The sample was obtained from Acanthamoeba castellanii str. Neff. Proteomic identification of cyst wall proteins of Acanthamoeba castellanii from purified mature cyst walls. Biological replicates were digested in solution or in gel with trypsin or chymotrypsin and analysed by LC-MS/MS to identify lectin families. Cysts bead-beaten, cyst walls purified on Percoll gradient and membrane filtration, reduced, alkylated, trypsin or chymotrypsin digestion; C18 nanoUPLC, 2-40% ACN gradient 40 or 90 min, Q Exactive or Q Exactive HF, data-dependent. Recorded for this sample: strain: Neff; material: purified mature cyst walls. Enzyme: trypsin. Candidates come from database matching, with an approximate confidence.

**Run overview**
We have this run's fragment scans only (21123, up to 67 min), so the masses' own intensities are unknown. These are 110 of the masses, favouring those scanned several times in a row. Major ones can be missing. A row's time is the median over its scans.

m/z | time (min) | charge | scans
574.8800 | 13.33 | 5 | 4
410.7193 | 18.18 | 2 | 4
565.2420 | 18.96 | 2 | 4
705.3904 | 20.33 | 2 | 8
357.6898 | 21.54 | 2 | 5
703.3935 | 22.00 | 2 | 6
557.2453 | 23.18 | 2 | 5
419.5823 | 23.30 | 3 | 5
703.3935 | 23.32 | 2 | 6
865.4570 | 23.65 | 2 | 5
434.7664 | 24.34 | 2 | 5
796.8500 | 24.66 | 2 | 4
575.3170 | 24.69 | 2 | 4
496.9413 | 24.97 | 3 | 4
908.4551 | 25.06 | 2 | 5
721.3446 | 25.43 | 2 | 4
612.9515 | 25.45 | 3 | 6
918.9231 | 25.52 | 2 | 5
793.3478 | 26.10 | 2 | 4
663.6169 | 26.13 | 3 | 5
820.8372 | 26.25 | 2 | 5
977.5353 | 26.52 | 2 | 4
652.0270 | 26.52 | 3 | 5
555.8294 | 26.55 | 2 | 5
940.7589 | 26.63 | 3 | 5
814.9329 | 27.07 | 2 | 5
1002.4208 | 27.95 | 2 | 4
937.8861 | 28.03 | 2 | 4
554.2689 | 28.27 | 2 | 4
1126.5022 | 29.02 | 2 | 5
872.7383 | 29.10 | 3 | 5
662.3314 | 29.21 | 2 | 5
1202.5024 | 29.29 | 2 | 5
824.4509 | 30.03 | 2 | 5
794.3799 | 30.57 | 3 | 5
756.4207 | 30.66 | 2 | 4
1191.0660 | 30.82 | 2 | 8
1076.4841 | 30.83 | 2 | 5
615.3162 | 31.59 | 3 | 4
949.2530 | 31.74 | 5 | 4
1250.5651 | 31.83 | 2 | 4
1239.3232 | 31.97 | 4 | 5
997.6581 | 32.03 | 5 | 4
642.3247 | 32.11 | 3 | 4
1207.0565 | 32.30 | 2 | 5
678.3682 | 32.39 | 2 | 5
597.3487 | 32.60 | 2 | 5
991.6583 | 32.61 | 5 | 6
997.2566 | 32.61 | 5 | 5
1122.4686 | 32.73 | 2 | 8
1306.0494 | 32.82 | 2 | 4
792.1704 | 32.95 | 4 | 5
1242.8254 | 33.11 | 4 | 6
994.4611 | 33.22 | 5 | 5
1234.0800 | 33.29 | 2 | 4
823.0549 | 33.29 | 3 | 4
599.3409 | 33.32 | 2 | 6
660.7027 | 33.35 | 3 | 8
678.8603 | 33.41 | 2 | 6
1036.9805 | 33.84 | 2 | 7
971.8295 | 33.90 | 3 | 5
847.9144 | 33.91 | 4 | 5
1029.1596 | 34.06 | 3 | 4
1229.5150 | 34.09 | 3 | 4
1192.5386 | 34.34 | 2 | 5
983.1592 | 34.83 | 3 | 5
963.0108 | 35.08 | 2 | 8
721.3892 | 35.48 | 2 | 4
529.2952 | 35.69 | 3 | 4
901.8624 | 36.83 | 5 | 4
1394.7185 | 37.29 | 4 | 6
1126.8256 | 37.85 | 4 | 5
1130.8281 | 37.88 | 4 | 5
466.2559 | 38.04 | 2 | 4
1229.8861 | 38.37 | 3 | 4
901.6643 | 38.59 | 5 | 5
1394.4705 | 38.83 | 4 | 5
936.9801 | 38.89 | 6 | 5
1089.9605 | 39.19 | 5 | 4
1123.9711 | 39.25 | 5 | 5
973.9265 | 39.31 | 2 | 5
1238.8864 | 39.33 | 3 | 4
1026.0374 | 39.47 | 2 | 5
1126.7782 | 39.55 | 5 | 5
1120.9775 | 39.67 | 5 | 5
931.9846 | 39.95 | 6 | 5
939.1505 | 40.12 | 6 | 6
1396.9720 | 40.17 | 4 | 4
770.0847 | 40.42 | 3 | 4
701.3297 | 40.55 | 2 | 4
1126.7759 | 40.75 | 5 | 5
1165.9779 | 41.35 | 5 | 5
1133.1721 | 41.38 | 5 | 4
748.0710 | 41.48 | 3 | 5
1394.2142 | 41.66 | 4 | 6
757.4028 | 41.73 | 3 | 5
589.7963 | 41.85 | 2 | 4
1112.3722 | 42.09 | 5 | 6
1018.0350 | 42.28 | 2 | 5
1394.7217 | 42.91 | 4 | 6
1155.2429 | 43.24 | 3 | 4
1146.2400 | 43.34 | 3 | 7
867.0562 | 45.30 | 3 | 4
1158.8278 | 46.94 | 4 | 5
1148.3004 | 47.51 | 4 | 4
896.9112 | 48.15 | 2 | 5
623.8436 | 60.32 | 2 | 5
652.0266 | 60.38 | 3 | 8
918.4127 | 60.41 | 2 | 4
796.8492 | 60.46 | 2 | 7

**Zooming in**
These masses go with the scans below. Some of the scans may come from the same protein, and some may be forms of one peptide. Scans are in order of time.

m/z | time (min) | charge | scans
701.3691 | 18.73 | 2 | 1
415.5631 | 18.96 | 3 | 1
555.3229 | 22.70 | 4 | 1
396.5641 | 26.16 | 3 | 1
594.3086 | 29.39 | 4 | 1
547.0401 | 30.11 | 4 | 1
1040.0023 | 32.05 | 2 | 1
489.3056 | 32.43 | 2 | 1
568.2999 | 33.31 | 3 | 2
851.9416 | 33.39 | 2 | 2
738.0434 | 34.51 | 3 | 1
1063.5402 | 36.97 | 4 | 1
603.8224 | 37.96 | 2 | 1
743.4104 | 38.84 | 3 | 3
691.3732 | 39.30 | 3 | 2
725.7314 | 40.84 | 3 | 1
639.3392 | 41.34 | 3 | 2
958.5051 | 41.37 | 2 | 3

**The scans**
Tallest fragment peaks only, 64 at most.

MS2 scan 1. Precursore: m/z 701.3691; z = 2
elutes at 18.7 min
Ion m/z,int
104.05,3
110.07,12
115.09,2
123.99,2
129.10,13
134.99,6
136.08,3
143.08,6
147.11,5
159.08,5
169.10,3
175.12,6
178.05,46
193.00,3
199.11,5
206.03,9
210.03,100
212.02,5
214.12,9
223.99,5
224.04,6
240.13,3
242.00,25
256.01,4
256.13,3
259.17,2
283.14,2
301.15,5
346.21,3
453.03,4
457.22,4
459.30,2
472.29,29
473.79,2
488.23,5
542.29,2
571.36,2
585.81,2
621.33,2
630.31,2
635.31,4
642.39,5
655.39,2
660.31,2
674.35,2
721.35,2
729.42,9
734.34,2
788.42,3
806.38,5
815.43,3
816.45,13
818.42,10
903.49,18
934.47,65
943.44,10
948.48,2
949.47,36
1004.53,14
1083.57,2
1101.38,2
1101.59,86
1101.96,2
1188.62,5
Interpreted peaks:
- y1 +R, 175.12
- y4 +PLS, 472.29
- y5 +V, 571.36
- y6 +A, 642.39
- y7 +S, 729.42
- y8 +S, 816.45
- y9 +S, 903.49
- y10 +T, 1004.53
- y11 +P, 1101.59
- y12 +S, 1188.62
- b2 +AA, 143.08
- b3 +A, 214.12
- b4 +S, 301.15
- y11-H2O, 1083.57
- y11-H2O++, 542.29
- y12-H2O++, 585.81
- y13-H2O++, 621.33
- b4-H2O, 283.14
- a2, 115.09
- int(ASP), 256.13
First choice: AAASPTSSSAVPLSR [99%]

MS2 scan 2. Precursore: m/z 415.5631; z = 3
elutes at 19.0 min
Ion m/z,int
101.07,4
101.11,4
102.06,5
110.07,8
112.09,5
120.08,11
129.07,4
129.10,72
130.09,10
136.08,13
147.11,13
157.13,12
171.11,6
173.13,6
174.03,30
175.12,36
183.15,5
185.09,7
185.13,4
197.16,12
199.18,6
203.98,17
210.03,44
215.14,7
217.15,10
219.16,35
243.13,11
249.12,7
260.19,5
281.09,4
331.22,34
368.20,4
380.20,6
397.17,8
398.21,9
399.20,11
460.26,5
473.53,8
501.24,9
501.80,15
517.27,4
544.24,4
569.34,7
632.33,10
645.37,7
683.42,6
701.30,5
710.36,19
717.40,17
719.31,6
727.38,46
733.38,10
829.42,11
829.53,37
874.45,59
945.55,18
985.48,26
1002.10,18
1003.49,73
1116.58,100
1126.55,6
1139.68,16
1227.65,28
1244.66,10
Interpreted peaks:
- y1 +R, 175.12
- y2 +R, 331.22
- y6, 727.38
- y7 +F, 874.45
- y8 +E, 1003.49
- y9 +I, 1116.58
- y6-NH3, 710.36
- y8-H2O, 985.48
- a1, 101.11
- prec, 1244.66
- int(PSPD), 397.17
- imm(E), 102.06
- imm(R-NH3), 112.09
- imm(F), 120.08
First choice: KIEFPSPDRR [99%]

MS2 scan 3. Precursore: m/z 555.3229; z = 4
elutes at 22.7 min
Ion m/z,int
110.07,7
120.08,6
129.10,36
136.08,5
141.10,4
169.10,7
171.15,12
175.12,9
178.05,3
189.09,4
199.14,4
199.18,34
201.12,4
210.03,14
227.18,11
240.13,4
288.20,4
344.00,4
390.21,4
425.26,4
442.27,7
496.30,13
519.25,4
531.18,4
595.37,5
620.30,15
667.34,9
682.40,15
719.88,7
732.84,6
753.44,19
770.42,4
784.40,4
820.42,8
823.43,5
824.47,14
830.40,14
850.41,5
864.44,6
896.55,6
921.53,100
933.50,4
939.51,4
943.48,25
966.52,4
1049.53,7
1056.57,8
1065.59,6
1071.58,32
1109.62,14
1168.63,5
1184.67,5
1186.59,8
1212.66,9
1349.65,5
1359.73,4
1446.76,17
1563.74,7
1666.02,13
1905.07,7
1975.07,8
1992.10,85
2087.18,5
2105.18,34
Interpreted peaks:
- y1 +R, 175.12
- y3 +LH, 425.26
- y4 +A, 496.30
- y5 +V, 595.37
- y6 +S, 682.40
- y7 +A, 753.44
- y8 +A, 824.47
- y9 +P, 921.53
- y17, 1905.07
- y18 +S, 1992.10
- y19 +L, 2105.18
- b2 +IL, 227.18
- b9, 1056.57
- y18-NH3, 1975.07
- y19-H2O, 2087.18
- a2, 199.18
- int(PA-CO), 141.10
- int(PA), 169.10
- int(ST), 189.09
- int(LS), 201.12
- int(PAA), 240.13
- imm(H), 110.07
First choice: ILSTINREELKPAASVALHR [99%]
Looks chimeric with: VVDYHDISITENTR (3+), giving b2 199.14, y3 390.21, y4 519.25, y5 620.30, y7 820.42, y8 933.50

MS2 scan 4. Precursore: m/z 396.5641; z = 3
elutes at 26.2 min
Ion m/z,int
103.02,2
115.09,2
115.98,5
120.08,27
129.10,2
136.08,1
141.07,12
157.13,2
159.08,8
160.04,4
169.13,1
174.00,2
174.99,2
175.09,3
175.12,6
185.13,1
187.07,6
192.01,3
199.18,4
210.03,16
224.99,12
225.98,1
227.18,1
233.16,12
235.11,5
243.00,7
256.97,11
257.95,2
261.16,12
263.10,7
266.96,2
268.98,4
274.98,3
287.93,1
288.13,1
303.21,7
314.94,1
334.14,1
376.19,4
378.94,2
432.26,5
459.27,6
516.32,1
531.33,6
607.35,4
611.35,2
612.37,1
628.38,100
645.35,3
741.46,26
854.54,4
Interpreted peaks:
- y1 +R, 175.12
- y2 +K, 303.21
- y3 +E, 432.26
- y4 +V, 531.33
- y5 +P, 628.38
- y6 +L, 741.46
- y7 +L, 854.54
- b2 +AD, 187.07
- b3 +F, 334.14
- y5-NH3, 611.35
- a2, 159.08
- int(LL-CO), 199.18
- int(LL), 227.18
- int(FL-CO), 233.16
- int(DF-CO), 235.11
- int(FL), 261.16
- int(DF), 263.10
- int(DFL), 376.19
- imm(F), 120.08
First choice: ADFLLPVEKR [99%]

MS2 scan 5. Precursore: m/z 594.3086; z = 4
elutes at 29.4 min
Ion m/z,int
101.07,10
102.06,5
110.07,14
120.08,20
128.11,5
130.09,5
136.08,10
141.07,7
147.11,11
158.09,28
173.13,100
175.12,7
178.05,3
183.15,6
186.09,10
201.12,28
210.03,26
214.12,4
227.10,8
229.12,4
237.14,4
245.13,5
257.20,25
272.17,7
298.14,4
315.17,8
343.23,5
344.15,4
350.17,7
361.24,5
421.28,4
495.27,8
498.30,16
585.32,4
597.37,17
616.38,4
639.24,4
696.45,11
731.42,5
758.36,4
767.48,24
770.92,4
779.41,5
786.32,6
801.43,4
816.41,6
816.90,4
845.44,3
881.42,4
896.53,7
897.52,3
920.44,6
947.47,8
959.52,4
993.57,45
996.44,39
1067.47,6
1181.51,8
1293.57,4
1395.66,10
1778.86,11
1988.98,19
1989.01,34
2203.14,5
Interpreted peaks:
- y1 +K, 147.11
- y3 +TL, 361.24
- y4 +H, 498.30
- y5 +V, 597.37
- y6 +V, 696.45
- y7 +A, 767.48
- y8 +E, 896.53
- y9 +P, 993.57
- y15++, 816.41
- y16 +F, 1778.86
- y18 +PI, 1989.01
- b2 +TV, 201.12
- b3 +N, 315.17
- y1-NH3, 130.09
- y3-H2O, 343.23
- b3-NH3, 298.14
- a2, 173.13
- int(NA-CO), 158.09
- int(NA), 186.09
- int(VN), 214.12
- int(PE), 227.10
- int(HV), 237.14
- int(PIFH), 495.27
- imm(E), 102.06
- imm(H), 110.07
- imm(F), 120.08
First choice: TVNAPIFHVN[Deamidated]GDDPEAVVHTLK [90%]

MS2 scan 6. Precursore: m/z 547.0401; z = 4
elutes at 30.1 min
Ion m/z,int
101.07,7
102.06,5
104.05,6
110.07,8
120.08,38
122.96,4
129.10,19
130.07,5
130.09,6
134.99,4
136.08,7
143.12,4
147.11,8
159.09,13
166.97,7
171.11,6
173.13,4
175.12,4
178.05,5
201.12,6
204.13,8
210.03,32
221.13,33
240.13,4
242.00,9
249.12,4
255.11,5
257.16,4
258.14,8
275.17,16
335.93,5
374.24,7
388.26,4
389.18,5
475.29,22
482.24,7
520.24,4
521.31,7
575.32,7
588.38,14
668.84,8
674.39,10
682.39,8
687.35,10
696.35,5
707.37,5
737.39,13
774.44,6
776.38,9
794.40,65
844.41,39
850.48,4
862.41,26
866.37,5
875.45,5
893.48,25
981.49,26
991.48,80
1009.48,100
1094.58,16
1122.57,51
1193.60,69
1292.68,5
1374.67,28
Interpreted peaks:
- y1 +K, 147.11
- y2 +Q, 275.17
- y3 +V, 374.24
- y4 +F, 521.31
- y6 +SE, 737.39
- y7 +G, 794.40
- y8 +V, 893.48
- b2 +AV, 171.11
- b9, 862.41
- b10 +F, 1009.48
- b11 +I, 1122.57
- b12 +A, 1193.60
- b13 +V, 1292.68
- y1-H2O, 129.10
- y1-NH3, 130.09
- y2-H2O, 257.16
- y2-NH3, 258.14
- y7-H2O, 776.38
- y8-H2O, 875.45
- b9-H2O, 844.41
- b10-H2O, 991.48
- a2, 143.12
- a10, 981.49
- a11, 1094.58
- imm(Q), 101.07
- imm(E), 102.06
- imm(H), 110.07
- imm(F), 120.08
First choice: AVAHHTSASFIAVVGSEFVQK [99%]

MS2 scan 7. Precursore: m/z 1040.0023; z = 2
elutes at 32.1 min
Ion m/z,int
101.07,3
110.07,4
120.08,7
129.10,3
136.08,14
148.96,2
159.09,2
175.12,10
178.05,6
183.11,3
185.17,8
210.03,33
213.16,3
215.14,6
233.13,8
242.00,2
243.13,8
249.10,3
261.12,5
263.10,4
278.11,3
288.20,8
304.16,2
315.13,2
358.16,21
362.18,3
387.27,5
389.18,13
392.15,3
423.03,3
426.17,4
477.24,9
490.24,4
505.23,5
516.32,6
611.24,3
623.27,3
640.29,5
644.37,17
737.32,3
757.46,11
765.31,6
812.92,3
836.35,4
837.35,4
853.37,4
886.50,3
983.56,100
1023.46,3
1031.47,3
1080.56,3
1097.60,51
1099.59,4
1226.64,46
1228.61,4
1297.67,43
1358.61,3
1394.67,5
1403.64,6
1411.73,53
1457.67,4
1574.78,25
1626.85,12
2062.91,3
Interpreted peaks:
- y1 +R, 175.12
- y2 +L, 288.20
- y3 +V, 387.27
- y4 +E, 516.32
- y5 +Q, 644.37
- y6 +I, 757.46
- y7 +E, 886.50
- y8 +P, 983.56
- y9 +N, 1097.60
- y10 +E, 1226.64
- y11 +A, 1297.67
- y12 +N, 1411.73
- y13 +Y, 1574.78
- b2 +LE, 243.13
- b3 +D, 358.16
- b4 +F, 505.23
- b7 +YNA, 853.37
- y9-NH3, 1080.56
- b6-NH3, 765.31
- b7-NH3, 836.35
- a2, 215.14
- a4, 477.24
- int(VL-CO), 185.17
- int(VL), 213.16
- int(DF), 263.10
- int(YN), 278.11
- int(NAE), 315.13
- int(EDF), 392.15
- int(DFY), 426.17
- imm(Q), 101.07
- imm(F), 120.08
- imm(Y), 136.08
First choice: LEDFYNAENPEIQEVLR [99%]

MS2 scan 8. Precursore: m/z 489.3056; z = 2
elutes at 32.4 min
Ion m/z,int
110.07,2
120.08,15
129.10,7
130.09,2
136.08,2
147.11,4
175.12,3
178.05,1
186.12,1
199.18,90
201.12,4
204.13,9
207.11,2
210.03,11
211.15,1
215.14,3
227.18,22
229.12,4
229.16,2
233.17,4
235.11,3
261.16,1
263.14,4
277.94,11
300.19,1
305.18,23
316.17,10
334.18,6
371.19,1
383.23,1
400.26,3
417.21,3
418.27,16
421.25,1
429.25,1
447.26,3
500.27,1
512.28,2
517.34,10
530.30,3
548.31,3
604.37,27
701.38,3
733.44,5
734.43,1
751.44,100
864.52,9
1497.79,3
Interpreted peaks:
- y1 +K, 147.11
- y2 +G, 204.13
- y3 +T, 305.18
- y4 +L, 418.27
- y5 +V, 517.34
- y6 +S, 604.37
- y7 +F, 751.44
- y8 +I, 864.52
- b2 +LI, 227.18
- y1-H2O, 129.10
- y1-NH3, 130.09
- y2-H2O, 186.12
- y4-H2O, 400.26
- y4-NH3++, 201.12
- a2, 199.18
- int(FS-CO), 207.11
- int(LT), 215.14
- int(IF-CO), 233.17
- int(FS), 235.11
- int(IF), 261.16
- int(SVL), 300.19
- int(FSV-H2O), 316.17
- int(FSV), 334.18
- int(IFSV), 447.26
- imm(F), 120.08
First choice: LIFSVLTGK [99%]

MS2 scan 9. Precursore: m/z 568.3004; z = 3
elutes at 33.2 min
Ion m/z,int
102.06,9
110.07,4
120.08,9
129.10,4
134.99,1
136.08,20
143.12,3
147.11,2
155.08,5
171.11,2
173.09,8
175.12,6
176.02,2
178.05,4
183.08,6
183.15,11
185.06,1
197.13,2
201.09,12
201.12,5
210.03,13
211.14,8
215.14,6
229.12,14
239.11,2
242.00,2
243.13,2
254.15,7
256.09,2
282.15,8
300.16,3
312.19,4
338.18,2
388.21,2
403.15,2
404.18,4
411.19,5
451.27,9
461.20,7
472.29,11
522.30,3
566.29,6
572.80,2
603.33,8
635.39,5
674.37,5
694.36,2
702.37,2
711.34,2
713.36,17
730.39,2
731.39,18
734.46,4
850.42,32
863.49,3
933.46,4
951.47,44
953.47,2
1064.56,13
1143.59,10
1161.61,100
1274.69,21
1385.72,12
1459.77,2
Interpreted peaks:
- y1 +R, 175.12
- y2 +Y, 338.18
- y3 +L, 451.27
- y4 +D, 566.29
- y5 +F, 713.36
- y6 +H, 850.42
- y7 +T, 951.47
- y8 +L, 1064.56
- y9 +P, 1161.61
- y10 +L, 1274.69
- y11++ +E, 702.37
- b2 +EA, 201.09
- b3 +V, 300.16
- y7-H2O, 933.46
- y9-H2O, 1143.59
- y11-H2O, 1385.72
- b2-H2O, 183.08
- b3-H2O, 282.15
- b4-H2O, 411.19
- a1, 102.06
- a2, 173.09
- int(AV-CO), 143.12
- int(AV), 171.11
- int(LP-CO), 183.15
- int(LT-H2O), 197.13
- int(VE-CO), 201.12
- int(LP), 211.14
- int(LT), 215.14
- int(VE), 229.12
- int(TH), 239.11
- int(EL), 243.13
- int(PLT), 312.19
- imm(H), 110.07
- imm(F), 120.08
- imm(Y), 136.08
First choice: EAVELPLTHFDLYR [99%]

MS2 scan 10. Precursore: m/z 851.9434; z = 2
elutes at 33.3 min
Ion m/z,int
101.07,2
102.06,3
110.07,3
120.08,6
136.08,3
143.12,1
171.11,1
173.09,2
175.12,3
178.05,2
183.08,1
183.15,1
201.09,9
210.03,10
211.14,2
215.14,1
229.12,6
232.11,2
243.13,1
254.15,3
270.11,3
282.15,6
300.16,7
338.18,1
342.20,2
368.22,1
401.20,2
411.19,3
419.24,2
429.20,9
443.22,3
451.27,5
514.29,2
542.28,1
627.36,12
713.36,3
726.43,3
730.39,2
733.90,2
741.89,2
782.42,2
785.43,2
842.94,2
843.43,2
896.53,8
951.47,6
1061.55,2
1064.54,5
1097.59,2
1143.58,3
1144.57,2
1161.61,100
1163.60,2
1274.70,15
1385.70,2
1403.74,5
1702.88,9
The same neutral mass as scan 9, at another charge and at about the same time. The peaks in common include scan 9's b3, y1, y2, y3, y5, y7, y9 and y10.
Interpreted peaks:
- y1 +R, 175.12
- y2 +Y, 338.18
- y3 +L, 451.27
- y5 +FD, 713.36
- y7 +TH, 951.47
- y9 +PL, 1161.61
- y10 +L, 1274.70
- y11 +E, 1403.74
- b2 +EA, 201.09
- b3 +V, 300.16
- b4 +E, 429.20
- b5 +L, 542.28
- b2-H2O, 183.08
- b3-H2O, 282.15
- b4-H2O, 411.19
- a1, 102.06
- a2, 173.09
- a4, 401.20
- a5, 514.29
- prec-H2O++, 842.94
- prec-NH3++, 843.43
- prec, 1702.88
- int(AV-CO), 143.12
- int(AV), 171.11
- int(LP-CO), 183.15
- int(LP), 211.14
- int(LT), 215.14
- int(VE), 229.12
- int(EL), 243.13
- int(VEL), 342.20
- imm(H), 110.07
- imm(F), 120.08
- imm(Y), 136.08
First choice: EAVELPLTHFDLYR [99%]

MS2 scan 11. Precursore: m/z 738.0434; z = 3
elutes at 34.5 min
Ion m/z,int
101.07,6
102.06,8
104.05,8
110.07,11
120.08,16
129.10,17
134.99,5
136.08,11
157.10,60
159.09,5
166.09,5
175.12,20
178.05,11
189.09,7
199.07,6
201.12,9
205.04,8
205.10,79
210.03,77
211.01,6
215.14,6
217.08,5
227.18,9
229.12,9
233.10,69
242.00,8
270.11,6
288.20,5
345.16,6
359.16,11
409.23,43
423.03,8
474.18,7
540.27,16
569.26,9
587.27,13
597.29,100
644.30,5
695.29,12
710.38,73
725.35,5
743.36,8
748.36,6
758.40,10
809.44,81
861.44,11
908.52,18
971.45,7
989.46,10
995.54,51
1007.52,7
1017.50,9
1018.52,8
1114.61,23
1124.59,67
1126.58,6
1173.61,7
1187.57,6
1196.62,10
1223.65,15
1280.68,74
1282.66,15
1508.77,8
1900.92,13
Interpreted peaks:
- y1 +R, 175.12
- y3 +PH, 409.23
- y4 +M, 540.27
- y5 +G, 597.29
- y6 +I, 710.38
- y7 +V, 809.44
- y8 +V, 908.52
- y9 +S, 995.54
- y10 +E, 1124.59
- y11 +V, 1223.65
- y12 +G, 1280.68
- b2 +TM, 233.10
- b10, 989.46
- b10-H2O, 971.45
- a2, 205.10
- int(GV-CO), 129.10
- int(GV), 157.10
- int(DT-CO), 189.09
- int(DT-H2O), 199.07
- int(ID-CO), 201.12
- int(DT), 217.08
- int(ID), 229.12
- int(DTAA), 359.16
- imm(E), 102.06
- imm(M), 104.05
- imm(H), 110.07
First choice: TMIDTAADLGVESVVIGMPHR [99%]

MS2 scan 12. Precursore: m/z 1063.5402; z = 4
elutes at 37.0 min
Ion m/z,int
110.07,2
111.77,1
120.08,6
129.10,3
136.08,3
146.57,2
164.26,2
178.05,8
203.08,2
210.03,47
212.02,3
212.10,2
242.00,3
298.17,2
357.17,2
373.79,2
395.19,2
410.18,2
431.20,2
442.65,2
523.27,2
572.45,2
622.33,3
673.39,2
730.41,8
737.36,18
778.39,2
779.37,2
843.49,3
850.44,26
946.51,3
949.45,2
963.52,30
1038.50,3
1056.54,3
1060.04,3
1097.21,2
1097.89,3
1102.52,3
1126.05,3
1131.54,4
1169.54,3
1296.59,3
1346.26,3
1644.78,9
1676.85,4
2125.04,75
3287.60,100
Interpreted peaks:
- y6, 673.39
- y7 +G, 730.41
- y8 +I, 843.49
- y20++, 1060.04
- b4, 410.18
- b5 +L, 523.27
- b6 +V, 622.33
- b7 +D, 737.36
- b8 +I, 850.44
- b9 +L, 963.52
- y1-H2O, 129.10
- b9-NH3, 946.51
- int(DIQ), 357.17
- int(PPEA), 395.19
- int(Q[Deamidated]LMG), 431.20
- imm(H), 110.07
- imm(Y), 136.08
First choice: HSNALVDILPPEADSSIQ[Deamidated]LMGAGEKPNVTYQMIGGLDIQK [35%]; alternatively HSNALVDILPPEADSSIQLMGAGEKPNVTYQMIGGLDIQK as its M+1 isotope [30%]; alternatively HSNALVDILPPEADSSIQLMGAGEKPN[Deamidated]VTYQMIGGLDIQK [20%]
A deamidated peptide is hard to tell from a heavier isotope of the unmodified one.

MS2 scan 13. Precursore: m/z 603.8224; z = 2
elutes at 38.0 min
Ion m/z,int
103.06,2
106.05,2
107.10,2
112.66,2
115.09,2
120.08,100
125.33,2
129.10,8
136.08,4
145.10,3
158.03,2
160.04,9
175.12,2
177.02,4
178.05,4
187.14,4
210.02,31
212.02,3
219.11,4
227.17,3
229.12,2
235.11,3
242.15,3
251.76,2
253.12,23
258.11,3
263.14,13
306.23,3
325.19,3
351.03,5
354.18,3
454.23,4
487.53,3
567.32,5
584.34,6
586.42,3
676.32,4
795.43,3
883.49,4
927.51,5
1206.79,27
Interpreted peaks:
- y1 +S, 106.05
- y2 +F, 253.12
- b2 +QL, 242.15
- b5 +TQL, 584.34
- b8 +LDA, 883.49
- y2-H2O, 235.11
- b3-H2O, 325.19
- b4-NH3, 454.23
- b5-NH3, 567.32
- b7-NH3, 795.43
- int(AF), 219.11
- int(LL), 227.17
- int(LD), 229.12
- int(DAA), 258.11
- imm(F), 120.08
First choice: QLTQLLDAAFS [90%]

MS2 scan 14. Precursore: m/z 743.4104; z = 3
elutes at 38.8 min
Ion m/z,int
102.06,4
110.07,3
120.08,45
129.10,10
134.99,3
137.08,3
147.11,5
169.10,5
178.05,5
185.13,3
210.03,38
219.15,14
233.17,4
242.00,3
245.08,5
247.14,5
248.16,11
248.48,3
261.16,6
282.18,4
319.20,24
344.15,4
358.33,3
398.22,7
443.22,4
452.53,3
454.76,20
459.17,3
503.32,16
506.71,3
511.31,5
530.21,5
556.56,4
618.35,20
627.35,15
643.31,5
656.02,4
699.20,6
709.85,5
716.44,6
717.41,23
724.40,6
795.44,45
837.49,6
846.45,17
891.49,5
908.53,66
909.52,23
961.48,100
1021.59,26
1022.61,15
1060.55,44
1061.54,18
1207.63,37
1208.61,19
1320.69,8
Interpreted peaks:
- y1 +K, 147.11
- y2 +T, 248.16
- y3 +A, 319.20
- y5 +AI, 503.32
- y6 +D, 618.35
- y7 +V, 717.41
- y8 +E, 846.45
- y9 +D, 961.48
- y10 +V, 1060.55
- y11 +F, 1207.63
- y12 +I, 1320.69
- b2 +LA, 185.13
- b6, 627.35
- b7 +P, 724.40
- b8 +A, 795.44
- b8++, 398.22
- b9 +I, 908.53
- b9++, 454.76
- b10 +I, 1021.59
- b10++, 511.31
- y1-H2O, 129.10
- b9-NH3, 891.49
- int(AP), 169.10
- int(FV-CO), 219.15
- int(IF-CO), 233.17
- int(DE), 245.08
- int(FV), 247.14
- int(IF), 261.16
- int(PAI), 282.18
- int(VDE), 344.15
- int(AKEN), 443.22
- int(DEVD), 459.17
- imm(E), 102.06
- imm(F), 120.08
First choice: LAKENAPAIIFVDEVDAIATK [99%]

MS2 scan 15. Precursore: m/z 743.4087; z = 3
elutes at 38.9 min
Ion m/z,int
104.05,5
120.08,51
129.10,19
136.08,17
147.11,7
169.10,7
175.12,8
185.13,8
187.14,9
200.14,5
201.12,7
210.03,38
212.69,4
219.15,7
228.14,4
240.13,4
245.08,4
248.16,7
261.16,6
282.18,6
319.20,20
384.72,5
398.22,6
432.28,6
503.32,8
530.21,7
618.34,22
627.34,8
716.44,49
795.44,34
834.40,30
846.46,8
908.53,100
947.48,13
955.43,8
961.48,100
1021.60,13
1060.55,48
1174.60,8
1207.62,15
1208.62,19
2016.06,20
Same precursor as scan 14 and at about the same time. Shared peaks include that scan's y2, y3, y5, y6, y8, y9, y10 and y11.
Interpreted peaks:
- y1 +K, 147.11
- y2 +T, 248.16
- y3 +A, 319.20
- y4 +I, 432.28
- y5 +A, 503.32
- y6 +D, 618.34
- y8 +EV, 846.46
- y9 +D, 961.48
- y10 +V, 1060.55
- y11 +F, 1207.62
- b2 +LA, 185.13
- b6, 627.34
- b8 +PA, 795.44
- b8++, 398.22
- b9 +I, 908.53
- b10 +I, 1021.60
- y1-H2O, 129.10
- int(AP), 169.10
- int(AK), 200.14
- int(APA), 240.13
- int(DE), 245.08
- int(IF), 261.16
- int(PAI), 282.18
- imm(F), 120.08
- y11 M+1, 1208.62
First choice: LAKENAPAIIFVDEVDAIATK [99%]

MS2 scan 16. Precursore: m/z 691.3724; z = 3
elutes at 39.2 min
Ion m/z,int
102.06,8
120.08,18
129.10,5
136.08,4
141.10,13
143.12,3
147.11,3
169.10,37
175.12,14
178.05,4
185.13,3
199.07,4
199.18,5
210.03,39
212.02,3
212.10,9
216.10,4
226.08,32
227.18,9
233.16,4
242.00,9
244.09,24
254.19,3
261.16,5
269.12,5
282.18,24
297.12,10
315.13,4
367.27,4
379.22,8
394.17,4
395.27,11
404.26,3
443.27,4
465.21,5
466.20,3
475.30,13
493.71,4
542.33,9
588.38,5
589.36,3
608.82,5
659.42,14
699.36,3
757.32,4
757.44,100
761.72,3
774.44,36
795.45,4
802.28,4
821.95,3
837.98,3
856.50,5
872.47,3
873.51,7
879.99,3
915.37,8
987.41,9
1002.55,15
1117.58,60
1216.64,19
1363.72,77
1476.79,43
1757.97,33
Interpreted peaks:
- y1 +R, 175.12
- y3 +TK, 404.26
- y4 +A, 475.30
- y5 +I, 588.38
- y6 +A, 659.42
- y7 +D, 774.44
- y8 +V, 873.51
- y9 +E, 1002.55
- y10 +D, 1117.58
- y11 +V, 1216.64
- y11++, 608.82
- y12 +F, 1363.72
- y13 +I, 1476.79
- y14++ +I, 795.45
- y16 +PA, 1757.97
- b2 +EN, 244.09
- b3 +A, 315.13
- y8-NH3, 856.50
- y15-H2O++, 821.95
- b2-H2O, 226.08
- b3-H2O, 297.12
- b4-H2O, 394.17
- b5-H2O, 465.21
- b5-NH3, 466.20
- a1, 102.06
- a2, 216.10
- int(AP-CO), 141.10
- int(AP), 169.10
- int(AI), 185.13
- int(II-CO), 199.18
- int(II), 227.18
- int(IF-CO), 233.16
- int(IF), 261.16
- int(PAI), 282.18
- int(PAII), 395.27
- int(PAIIF), 542.33
- imm(F), 120.08
First choice: ENAPAIIFVDEVDAIATKR [99%]

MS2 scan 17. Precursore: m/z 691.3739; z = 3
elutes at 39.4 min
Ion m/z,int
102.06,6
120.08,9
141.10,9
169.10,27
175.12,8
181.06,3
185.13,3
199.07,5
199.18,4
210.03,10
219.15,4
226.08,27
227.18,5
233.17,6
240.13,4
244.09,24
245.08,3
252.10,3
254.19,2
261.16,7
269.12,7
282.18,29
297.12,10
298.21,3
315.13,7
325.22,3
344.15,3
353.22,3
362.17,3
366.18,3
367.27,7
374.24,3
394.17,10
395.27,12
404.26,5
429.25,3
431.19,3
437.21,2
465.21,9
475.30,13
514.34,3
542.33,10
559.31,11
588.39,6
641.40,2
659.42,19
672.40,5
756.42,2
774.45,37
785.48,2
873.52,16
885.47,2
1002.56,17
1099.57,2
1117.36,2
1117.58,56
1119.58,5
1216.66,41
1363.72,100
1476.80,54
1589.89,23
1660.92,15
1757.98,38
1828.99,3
Same precursor as scan 16 and at about the same time. Recurring here: that scan's y7, y8, y9, y10, y11, y12, y13 and y16.
Interpreted peaks:
- y1 +R, 175.12
- y3 +TK, 404.26
- y4 +A, 475.30
- y5 +I, 588.39
- y6 +A, 659.42
- y7 +D, 774.45
- y8 +V, 873.52
- y9 +E, 1002.56
- y10 +D, 1117.58
- y11 +V, 1216.66
- y12 +F, 1363.72
- y13 +I, 1476.80
- y14 +I, 1589.89
- y15 +A, 1660.92
- y16 +P, 1757.98
- b2 +EN, 244.09
- b3 +A, 315.13
- y10-H2O, 1099.57
- b2-H2O, 226.08
- b3-H2O, 297.12
- b4-H2O, 394.17
- b5-H2O, 465.21
- a1, 102.06
- int(AP-CO), 141.10
- int(AP), 169.10
- int(AI), 185.13
- int(II-CO), 199.18
- int(II), 227.18
- int(IF-CO), 233.17
- int(APA), 240.13
- int(DE), 245.08
- int(IF), 261.16
- int(PAI), 282.18
- int(AII), 298.21
- int(VDE), 344.15
- int(APAI), 353.22
- int(FVD), 362.17
- int(IIF), 374.24
- int(PAII), 395.27
- int(PAIIF), 542.33
- int(PAIIFV), 641.40
- imm(F), 120.08
First choice: ENAPAIIFVDEVDAIATKR [99%]

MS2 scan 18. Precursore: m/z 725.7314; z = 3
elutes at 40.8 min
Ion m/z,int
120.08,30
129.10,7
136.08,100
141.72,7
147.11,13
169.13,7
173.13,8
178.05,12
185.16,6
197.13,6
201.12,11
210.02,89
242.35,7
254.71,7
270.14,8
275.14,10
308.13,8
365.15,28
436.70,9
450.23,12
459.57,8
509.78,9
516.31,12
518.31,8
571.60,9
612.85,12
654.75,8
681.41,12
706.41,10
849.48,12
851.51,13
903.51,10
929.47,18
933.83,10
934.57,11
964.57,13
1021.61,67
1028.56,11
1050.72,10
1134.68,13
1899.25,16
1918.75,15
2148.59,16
Interpreted peaks:
- y1 +K, 147.11
- y6, 681.41
- y8 +VA, 851.51
- y10 +GL, 1021.61
- y11 +L, 1134.68
- y16++, 849.48
- b3 +SGY, 308.13
- b4 +G, 365.15
- y1-H2O, 129.10
- int(IS-CO), 173.13
- int(IS), 201.12
- imm(F), 120.08
- imm(Y), 136.08
First choice: SGYGISTVEFLGLVAHVAQVK [90%]

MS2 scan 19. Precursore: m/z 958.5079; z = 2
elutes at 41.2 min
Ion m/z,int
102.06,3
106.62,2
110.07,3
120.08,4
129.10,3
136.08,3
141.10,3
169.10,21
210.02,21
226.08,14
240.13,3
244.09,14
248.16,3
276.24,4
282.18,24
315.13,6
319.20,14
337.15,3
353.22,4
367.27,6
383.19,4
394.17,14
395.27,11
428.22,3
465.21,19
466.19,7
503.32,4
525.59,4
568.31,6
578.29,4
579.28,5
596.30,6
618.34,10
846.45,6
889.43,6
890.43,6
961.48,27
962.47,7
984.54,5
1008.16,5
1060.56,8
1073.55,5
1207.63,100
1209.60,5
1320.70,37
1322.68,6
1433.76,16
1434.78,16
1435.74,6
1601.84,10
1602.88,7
Against scan 16, this peptide measures about 156.09 Da lighter. The peaks in common include scan 16's b2 and b3. Moved by the same mass: scan 16's y3 to 248.16 (y2 here), y4 to 319.20 (y3 here), y6 to 503.32 (y5 here), y7 to 618.34 (y6 here), y9 to 846.45 (y8 here).
Interpreted peaks:
- y2 +TK, 248.16
- y3 +A, 319.20
- y5 +AI, 503.32
- y6 +D, 618.34
- y8 +EV, 846.45
- y9 +D, 961.48
- y10 +V, 1060.56
- y11 +F, 1207.63
- y12 +I, 1320.70
- b2 +EN, 244.09
- b3 +A, 315.13
- b6 +PAI, 596.30
- y1-H2O, 129.10
- b2-H2O, 226.08
- b4-H2O, 394.17
- b5-H2O, 465.21
- b5-NH3, 466.19
- b6-H2O, 578.29
- b6-NH3, 579.28
- a1, 102.06
- a6, 568.31
- int(AP-CO), 141.10
- int(AP), 169.10
- int(APA), 240.13
- int(PAI), 282.18
- int(APAI), 353.22
- int(PAII), 395.27
- imm(F), 120.08
First choice: ENAPAIIFVDEVDAIATK [99%]

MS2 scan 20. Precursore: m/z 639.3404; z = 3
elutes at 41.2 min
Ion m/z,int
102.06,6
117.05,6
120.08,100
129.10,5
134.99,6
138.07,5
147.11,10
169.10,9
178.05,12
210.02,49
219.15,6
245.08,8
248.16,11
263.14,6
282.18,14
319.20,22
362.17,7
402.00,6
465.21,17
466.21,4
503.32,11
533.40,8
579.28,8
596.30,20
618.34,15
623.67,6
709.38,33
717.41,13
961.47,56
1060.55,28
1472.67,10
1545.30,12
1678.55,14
The same neutral mass as scan 19, in a different charge state and at about the same time. The peaks in common include that scan's b6, y2, y3, y5, y6, y9 and y10.
Interpreted peaks:
- y1 +K, 147.11
- y2 +T, 248.16
- y3 +A, 319.20
- y5 +AI, 503.32
- y6 +D, 618.34
- y7 +V, 717.41
- y9 +DE, 961.47
- y10 +V, 1060.55
- b6, 596.30
- b7 +I, 709.38
- y1-H2O, 129.10
- b5-H2O, 465.21
- b6-NH3, 579.28
- a1, 102.06
- int(AP), 169.10
- int(DE), 245.08
- int(PAI), 282.18
- int(FVD), 362.17
- imm(F), 120.08
First choice: ENAPAIIFVDEVDAIATK [99%]

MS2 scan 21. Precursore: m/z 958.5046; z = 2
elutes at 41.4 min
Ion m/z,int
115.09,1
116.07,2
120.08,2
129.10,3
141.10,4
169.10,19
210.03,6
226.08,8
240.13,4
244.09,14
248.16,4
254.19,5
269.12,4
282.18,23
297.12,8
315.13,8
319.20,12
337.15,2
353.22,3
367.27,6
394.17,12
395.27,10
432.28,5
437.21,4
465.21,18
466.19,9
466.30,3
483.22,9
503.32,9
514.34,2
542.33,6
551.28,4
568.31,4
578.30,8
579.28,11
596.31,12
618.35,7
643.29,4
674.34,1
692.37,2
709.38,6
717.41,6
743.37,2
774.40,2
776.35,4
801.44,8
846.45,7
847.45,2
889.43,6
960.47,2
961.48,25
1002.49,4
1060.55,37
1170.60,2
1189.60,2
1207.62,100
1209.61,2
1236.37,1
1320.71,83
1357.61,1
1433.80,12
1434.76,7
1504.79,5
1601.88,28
Same neutral mass as scan 20, at another charge and at about the same time. Recurring here: that scan's b7, y2, y3, y5, y6, y7, y9 and y10.
Interpreted peaks:
- y2 +TK, 248.16
- y3 +A, 319.20
- y4 +I, 432.28
- y5 +A, 503.32
- y6 +D, 618.35
- y7 +V, 717.41
- y8 +E, 846.45
- y9 +D, 961.48
- y10 +V, 1060.55
- y11 +F, 1207.62
- y12 +I, 1320.71
- y13 +I, 1433.80
- y15 +PA, 1601.88
- y15++, 801.44
- b2 +EN, 244.09
- b3 +A, 315.13
- b5 +PA, 483.22
- b6 +I, 596.31
- b7 +I, 709.38
- y1-H2O, 129.10
- y11-H2O, 1189.60
- b2-H2O, 226.08
- b3-H2O, 297.12
- b4-H2O, 394.17
- b5-H2O, 465.21
- b5-NH3, 466.19
- b6-H2O, 578.30
- b6-NH3, 579.28
- a6, 568.31
- int(AP-CO), 141.10
- int(AP), 169.10
- int(APA), 240.13
- int(PAI), 282.18
- int(APAI), 353.22
- int(PAII), 395.27
- int(PAIIF), 542.33
- imm(F), 120.08
First choice: ENAPAIIFVDEVDAIATK [99%]

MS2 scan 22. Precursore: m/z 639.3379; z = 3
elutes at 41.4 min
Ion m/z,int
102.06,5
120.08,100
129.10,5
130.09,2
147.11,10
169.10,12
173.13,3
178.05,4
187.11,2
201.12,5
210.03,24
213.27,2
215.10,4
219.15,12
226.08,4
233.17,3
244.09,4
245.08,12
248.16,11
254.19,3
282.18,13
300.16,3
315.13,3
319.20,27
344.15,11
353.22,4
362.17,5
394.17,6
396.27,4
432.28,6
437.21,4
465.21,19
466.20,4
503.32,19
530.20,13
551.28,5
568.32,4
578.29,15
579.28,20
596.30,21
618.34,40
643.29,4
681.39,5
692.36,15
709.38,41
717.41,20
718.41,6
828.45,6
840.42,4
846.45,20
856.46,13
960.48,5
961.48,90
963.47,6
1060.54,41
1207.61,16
The same neutral mass as scan 21, at another charge and at about the same time. Recurring here: scan 21's y4, y5, y6, y7, y8, y9, y10 and y11.
Interpreted peaks:
- y1 +K, 147.11
- y2 +T, 248.16
- y3 +A, 319.20
- y4 +I, 432.28
- y5 +A, 503.32
- y6 +D, 618.34
- y7 +V, 717.41
- y8 +E, 846.45
- y9 +D, 961.48
- y10 +V, 1060.54
- y11 +F, 1207.61
- b2 +EN, 244.09
- b3 +A, 315.13
- b6 +PAI, 596.30
- b7 +I, 709.38
- b8 +F, 856.46
- y1-H2O, 129.10
- y1-NH3, 130.09
- y8-H2O, 828.45
- b2-H2O, 226.08
- b4-H2O, 394.17
- b5-H2O, 465.21
- b6-H2O, 578.29
- b6-NH3, 579.28
- b7-NH3, 692.36
- a1, 102.06
- a7, 681.39
- int(AP), 169.10
- int(VD-CO), 187.11
- int(VD), 215.10
- int(DE), 245.08
- int(PAI), 282.18
- int(DAI), 300.16
- int(VDE), 344.15
- int(APAI), 353.22
- int(FVD), 362.17
- imm(F), 120.08
First choice: ENAPAIIFVDEVDAIATK [99%]

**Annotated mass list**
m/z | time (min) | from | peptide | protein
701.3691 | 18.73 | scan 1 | AAASPTSSSAVPLSR | 2-oxoglutarate dehydrogenase, mitochondrial (L8H4W8)
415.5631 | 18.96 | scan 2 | KIEFPSPDRR | 26S protease regulatory subunit 6B family protein (L8H8H4)
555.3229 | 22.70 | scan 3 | ILSTINREELKPAASVALHR | 26S protease regulatory subunit 6B family protein (L8H8H4)
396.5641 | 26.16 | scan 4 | ADFLLPVEKR | Ubiquinolcytochrome c reductase complex 14 kDa protein (L8H0Y7)
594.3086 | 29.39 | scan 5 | TVNAPIFHVN[Deamidated]GDDPEAVVHTLK | 2-oxoglutarate dehydrogenase, mitochondrial (L8H4W8)
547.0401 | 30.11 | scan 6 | AVAHHTSASFIAVVGSEFVQK | 26S protease regulatory subunit 6B family protein (L8H8H4)
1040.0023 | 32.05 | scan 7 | LEDFYNAENPEIQEVLR | Ubiquinolcytochrome c reductase complex 14 kDa protein (L8H0Y7)
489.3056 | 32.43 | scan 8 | LIFSVLTGK | 26S protease regulatory subunit 6B family protein (L8H8H4)
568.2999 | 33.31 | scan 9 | EAVELPLTHFDLYR | 26S protease regulatory subunit 6B family protein (L8H8H4)
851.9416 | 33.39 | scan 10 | EAVELPLTHFDLYR | 26S protease regulatory subunit 6B family protein (L8H8H4)
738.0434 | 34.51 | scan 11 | TMIDTAADLGVESVVIGMPHR | 2-oxoglutarate dehydrogenase, mitochondrial (L8H4W8)
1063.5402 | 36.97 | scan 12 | HSNALVDILPPEADSSIQ[Deamidated]LMGAGEKPNVTYQMIGGLDIQK (uncertain) | 26S protease regulatory subunit 6B family protein (L8H8H4)
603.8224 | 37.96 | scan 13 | QLTQLLDAAFS | 2-oxoglutarate dehydrogenase, mitochondrial (L8H4W8)
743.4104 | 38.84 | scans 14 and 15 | LAKENAPAIIFVDEVDAIATK | 26S protease regulatory subunit 6B family protein (L8H8H4)
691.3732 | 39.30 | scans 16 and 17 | ENAPAIIFVDEVDAIATKR | 26S protease regulatory subunit 6B family protein (L8H8H4)
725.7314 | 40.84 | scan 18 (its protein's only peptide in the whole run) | SGYGISTVEFLGLVAHVAQVK | EF hand domain containing protein (L8HE62) (rests on one peptide)
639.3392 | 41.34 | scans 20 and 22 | ENAPAIIFVDEVDAIATK | 26S protease regulatory subunit 6B family protein (L8H8H4)
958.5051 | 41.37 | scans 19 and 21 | ENAPAIIFVDEVDAIATK | 26S protease regulatory subunit 6B family protein (L8H8H4)

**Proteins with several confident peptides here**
- Scans 1, 5, 11 and 13: 4 peptides of 2-oxoglutarate dehydrogenase, mitochondrial (ACA1_268920, L8H4W8). These scans cover residues 54-68, 305-325, 487-508 and 1024-1034 of its 1034 residues.
- Scans 2, 3, 6, 8, 9, 10, 12, 14, 15, 16, 17, 19, 20, 21 and 22: 9 peptides of 26S protease regulatory subunit 6B family protein (ACA1_184160, L8H8H4). These scans cover residues 110-169, 174-187, 213-233, 248-269, 325-334 and 338-346 of its 413 residues.
- Scans 4 and 7: 2 peptides of Ubiquinolcytochrome c reductase complex 14 kDa protein (ACA1_037460, L8H0Y7). These scans cover residues 31-47 and 109-118 of its 122 residues.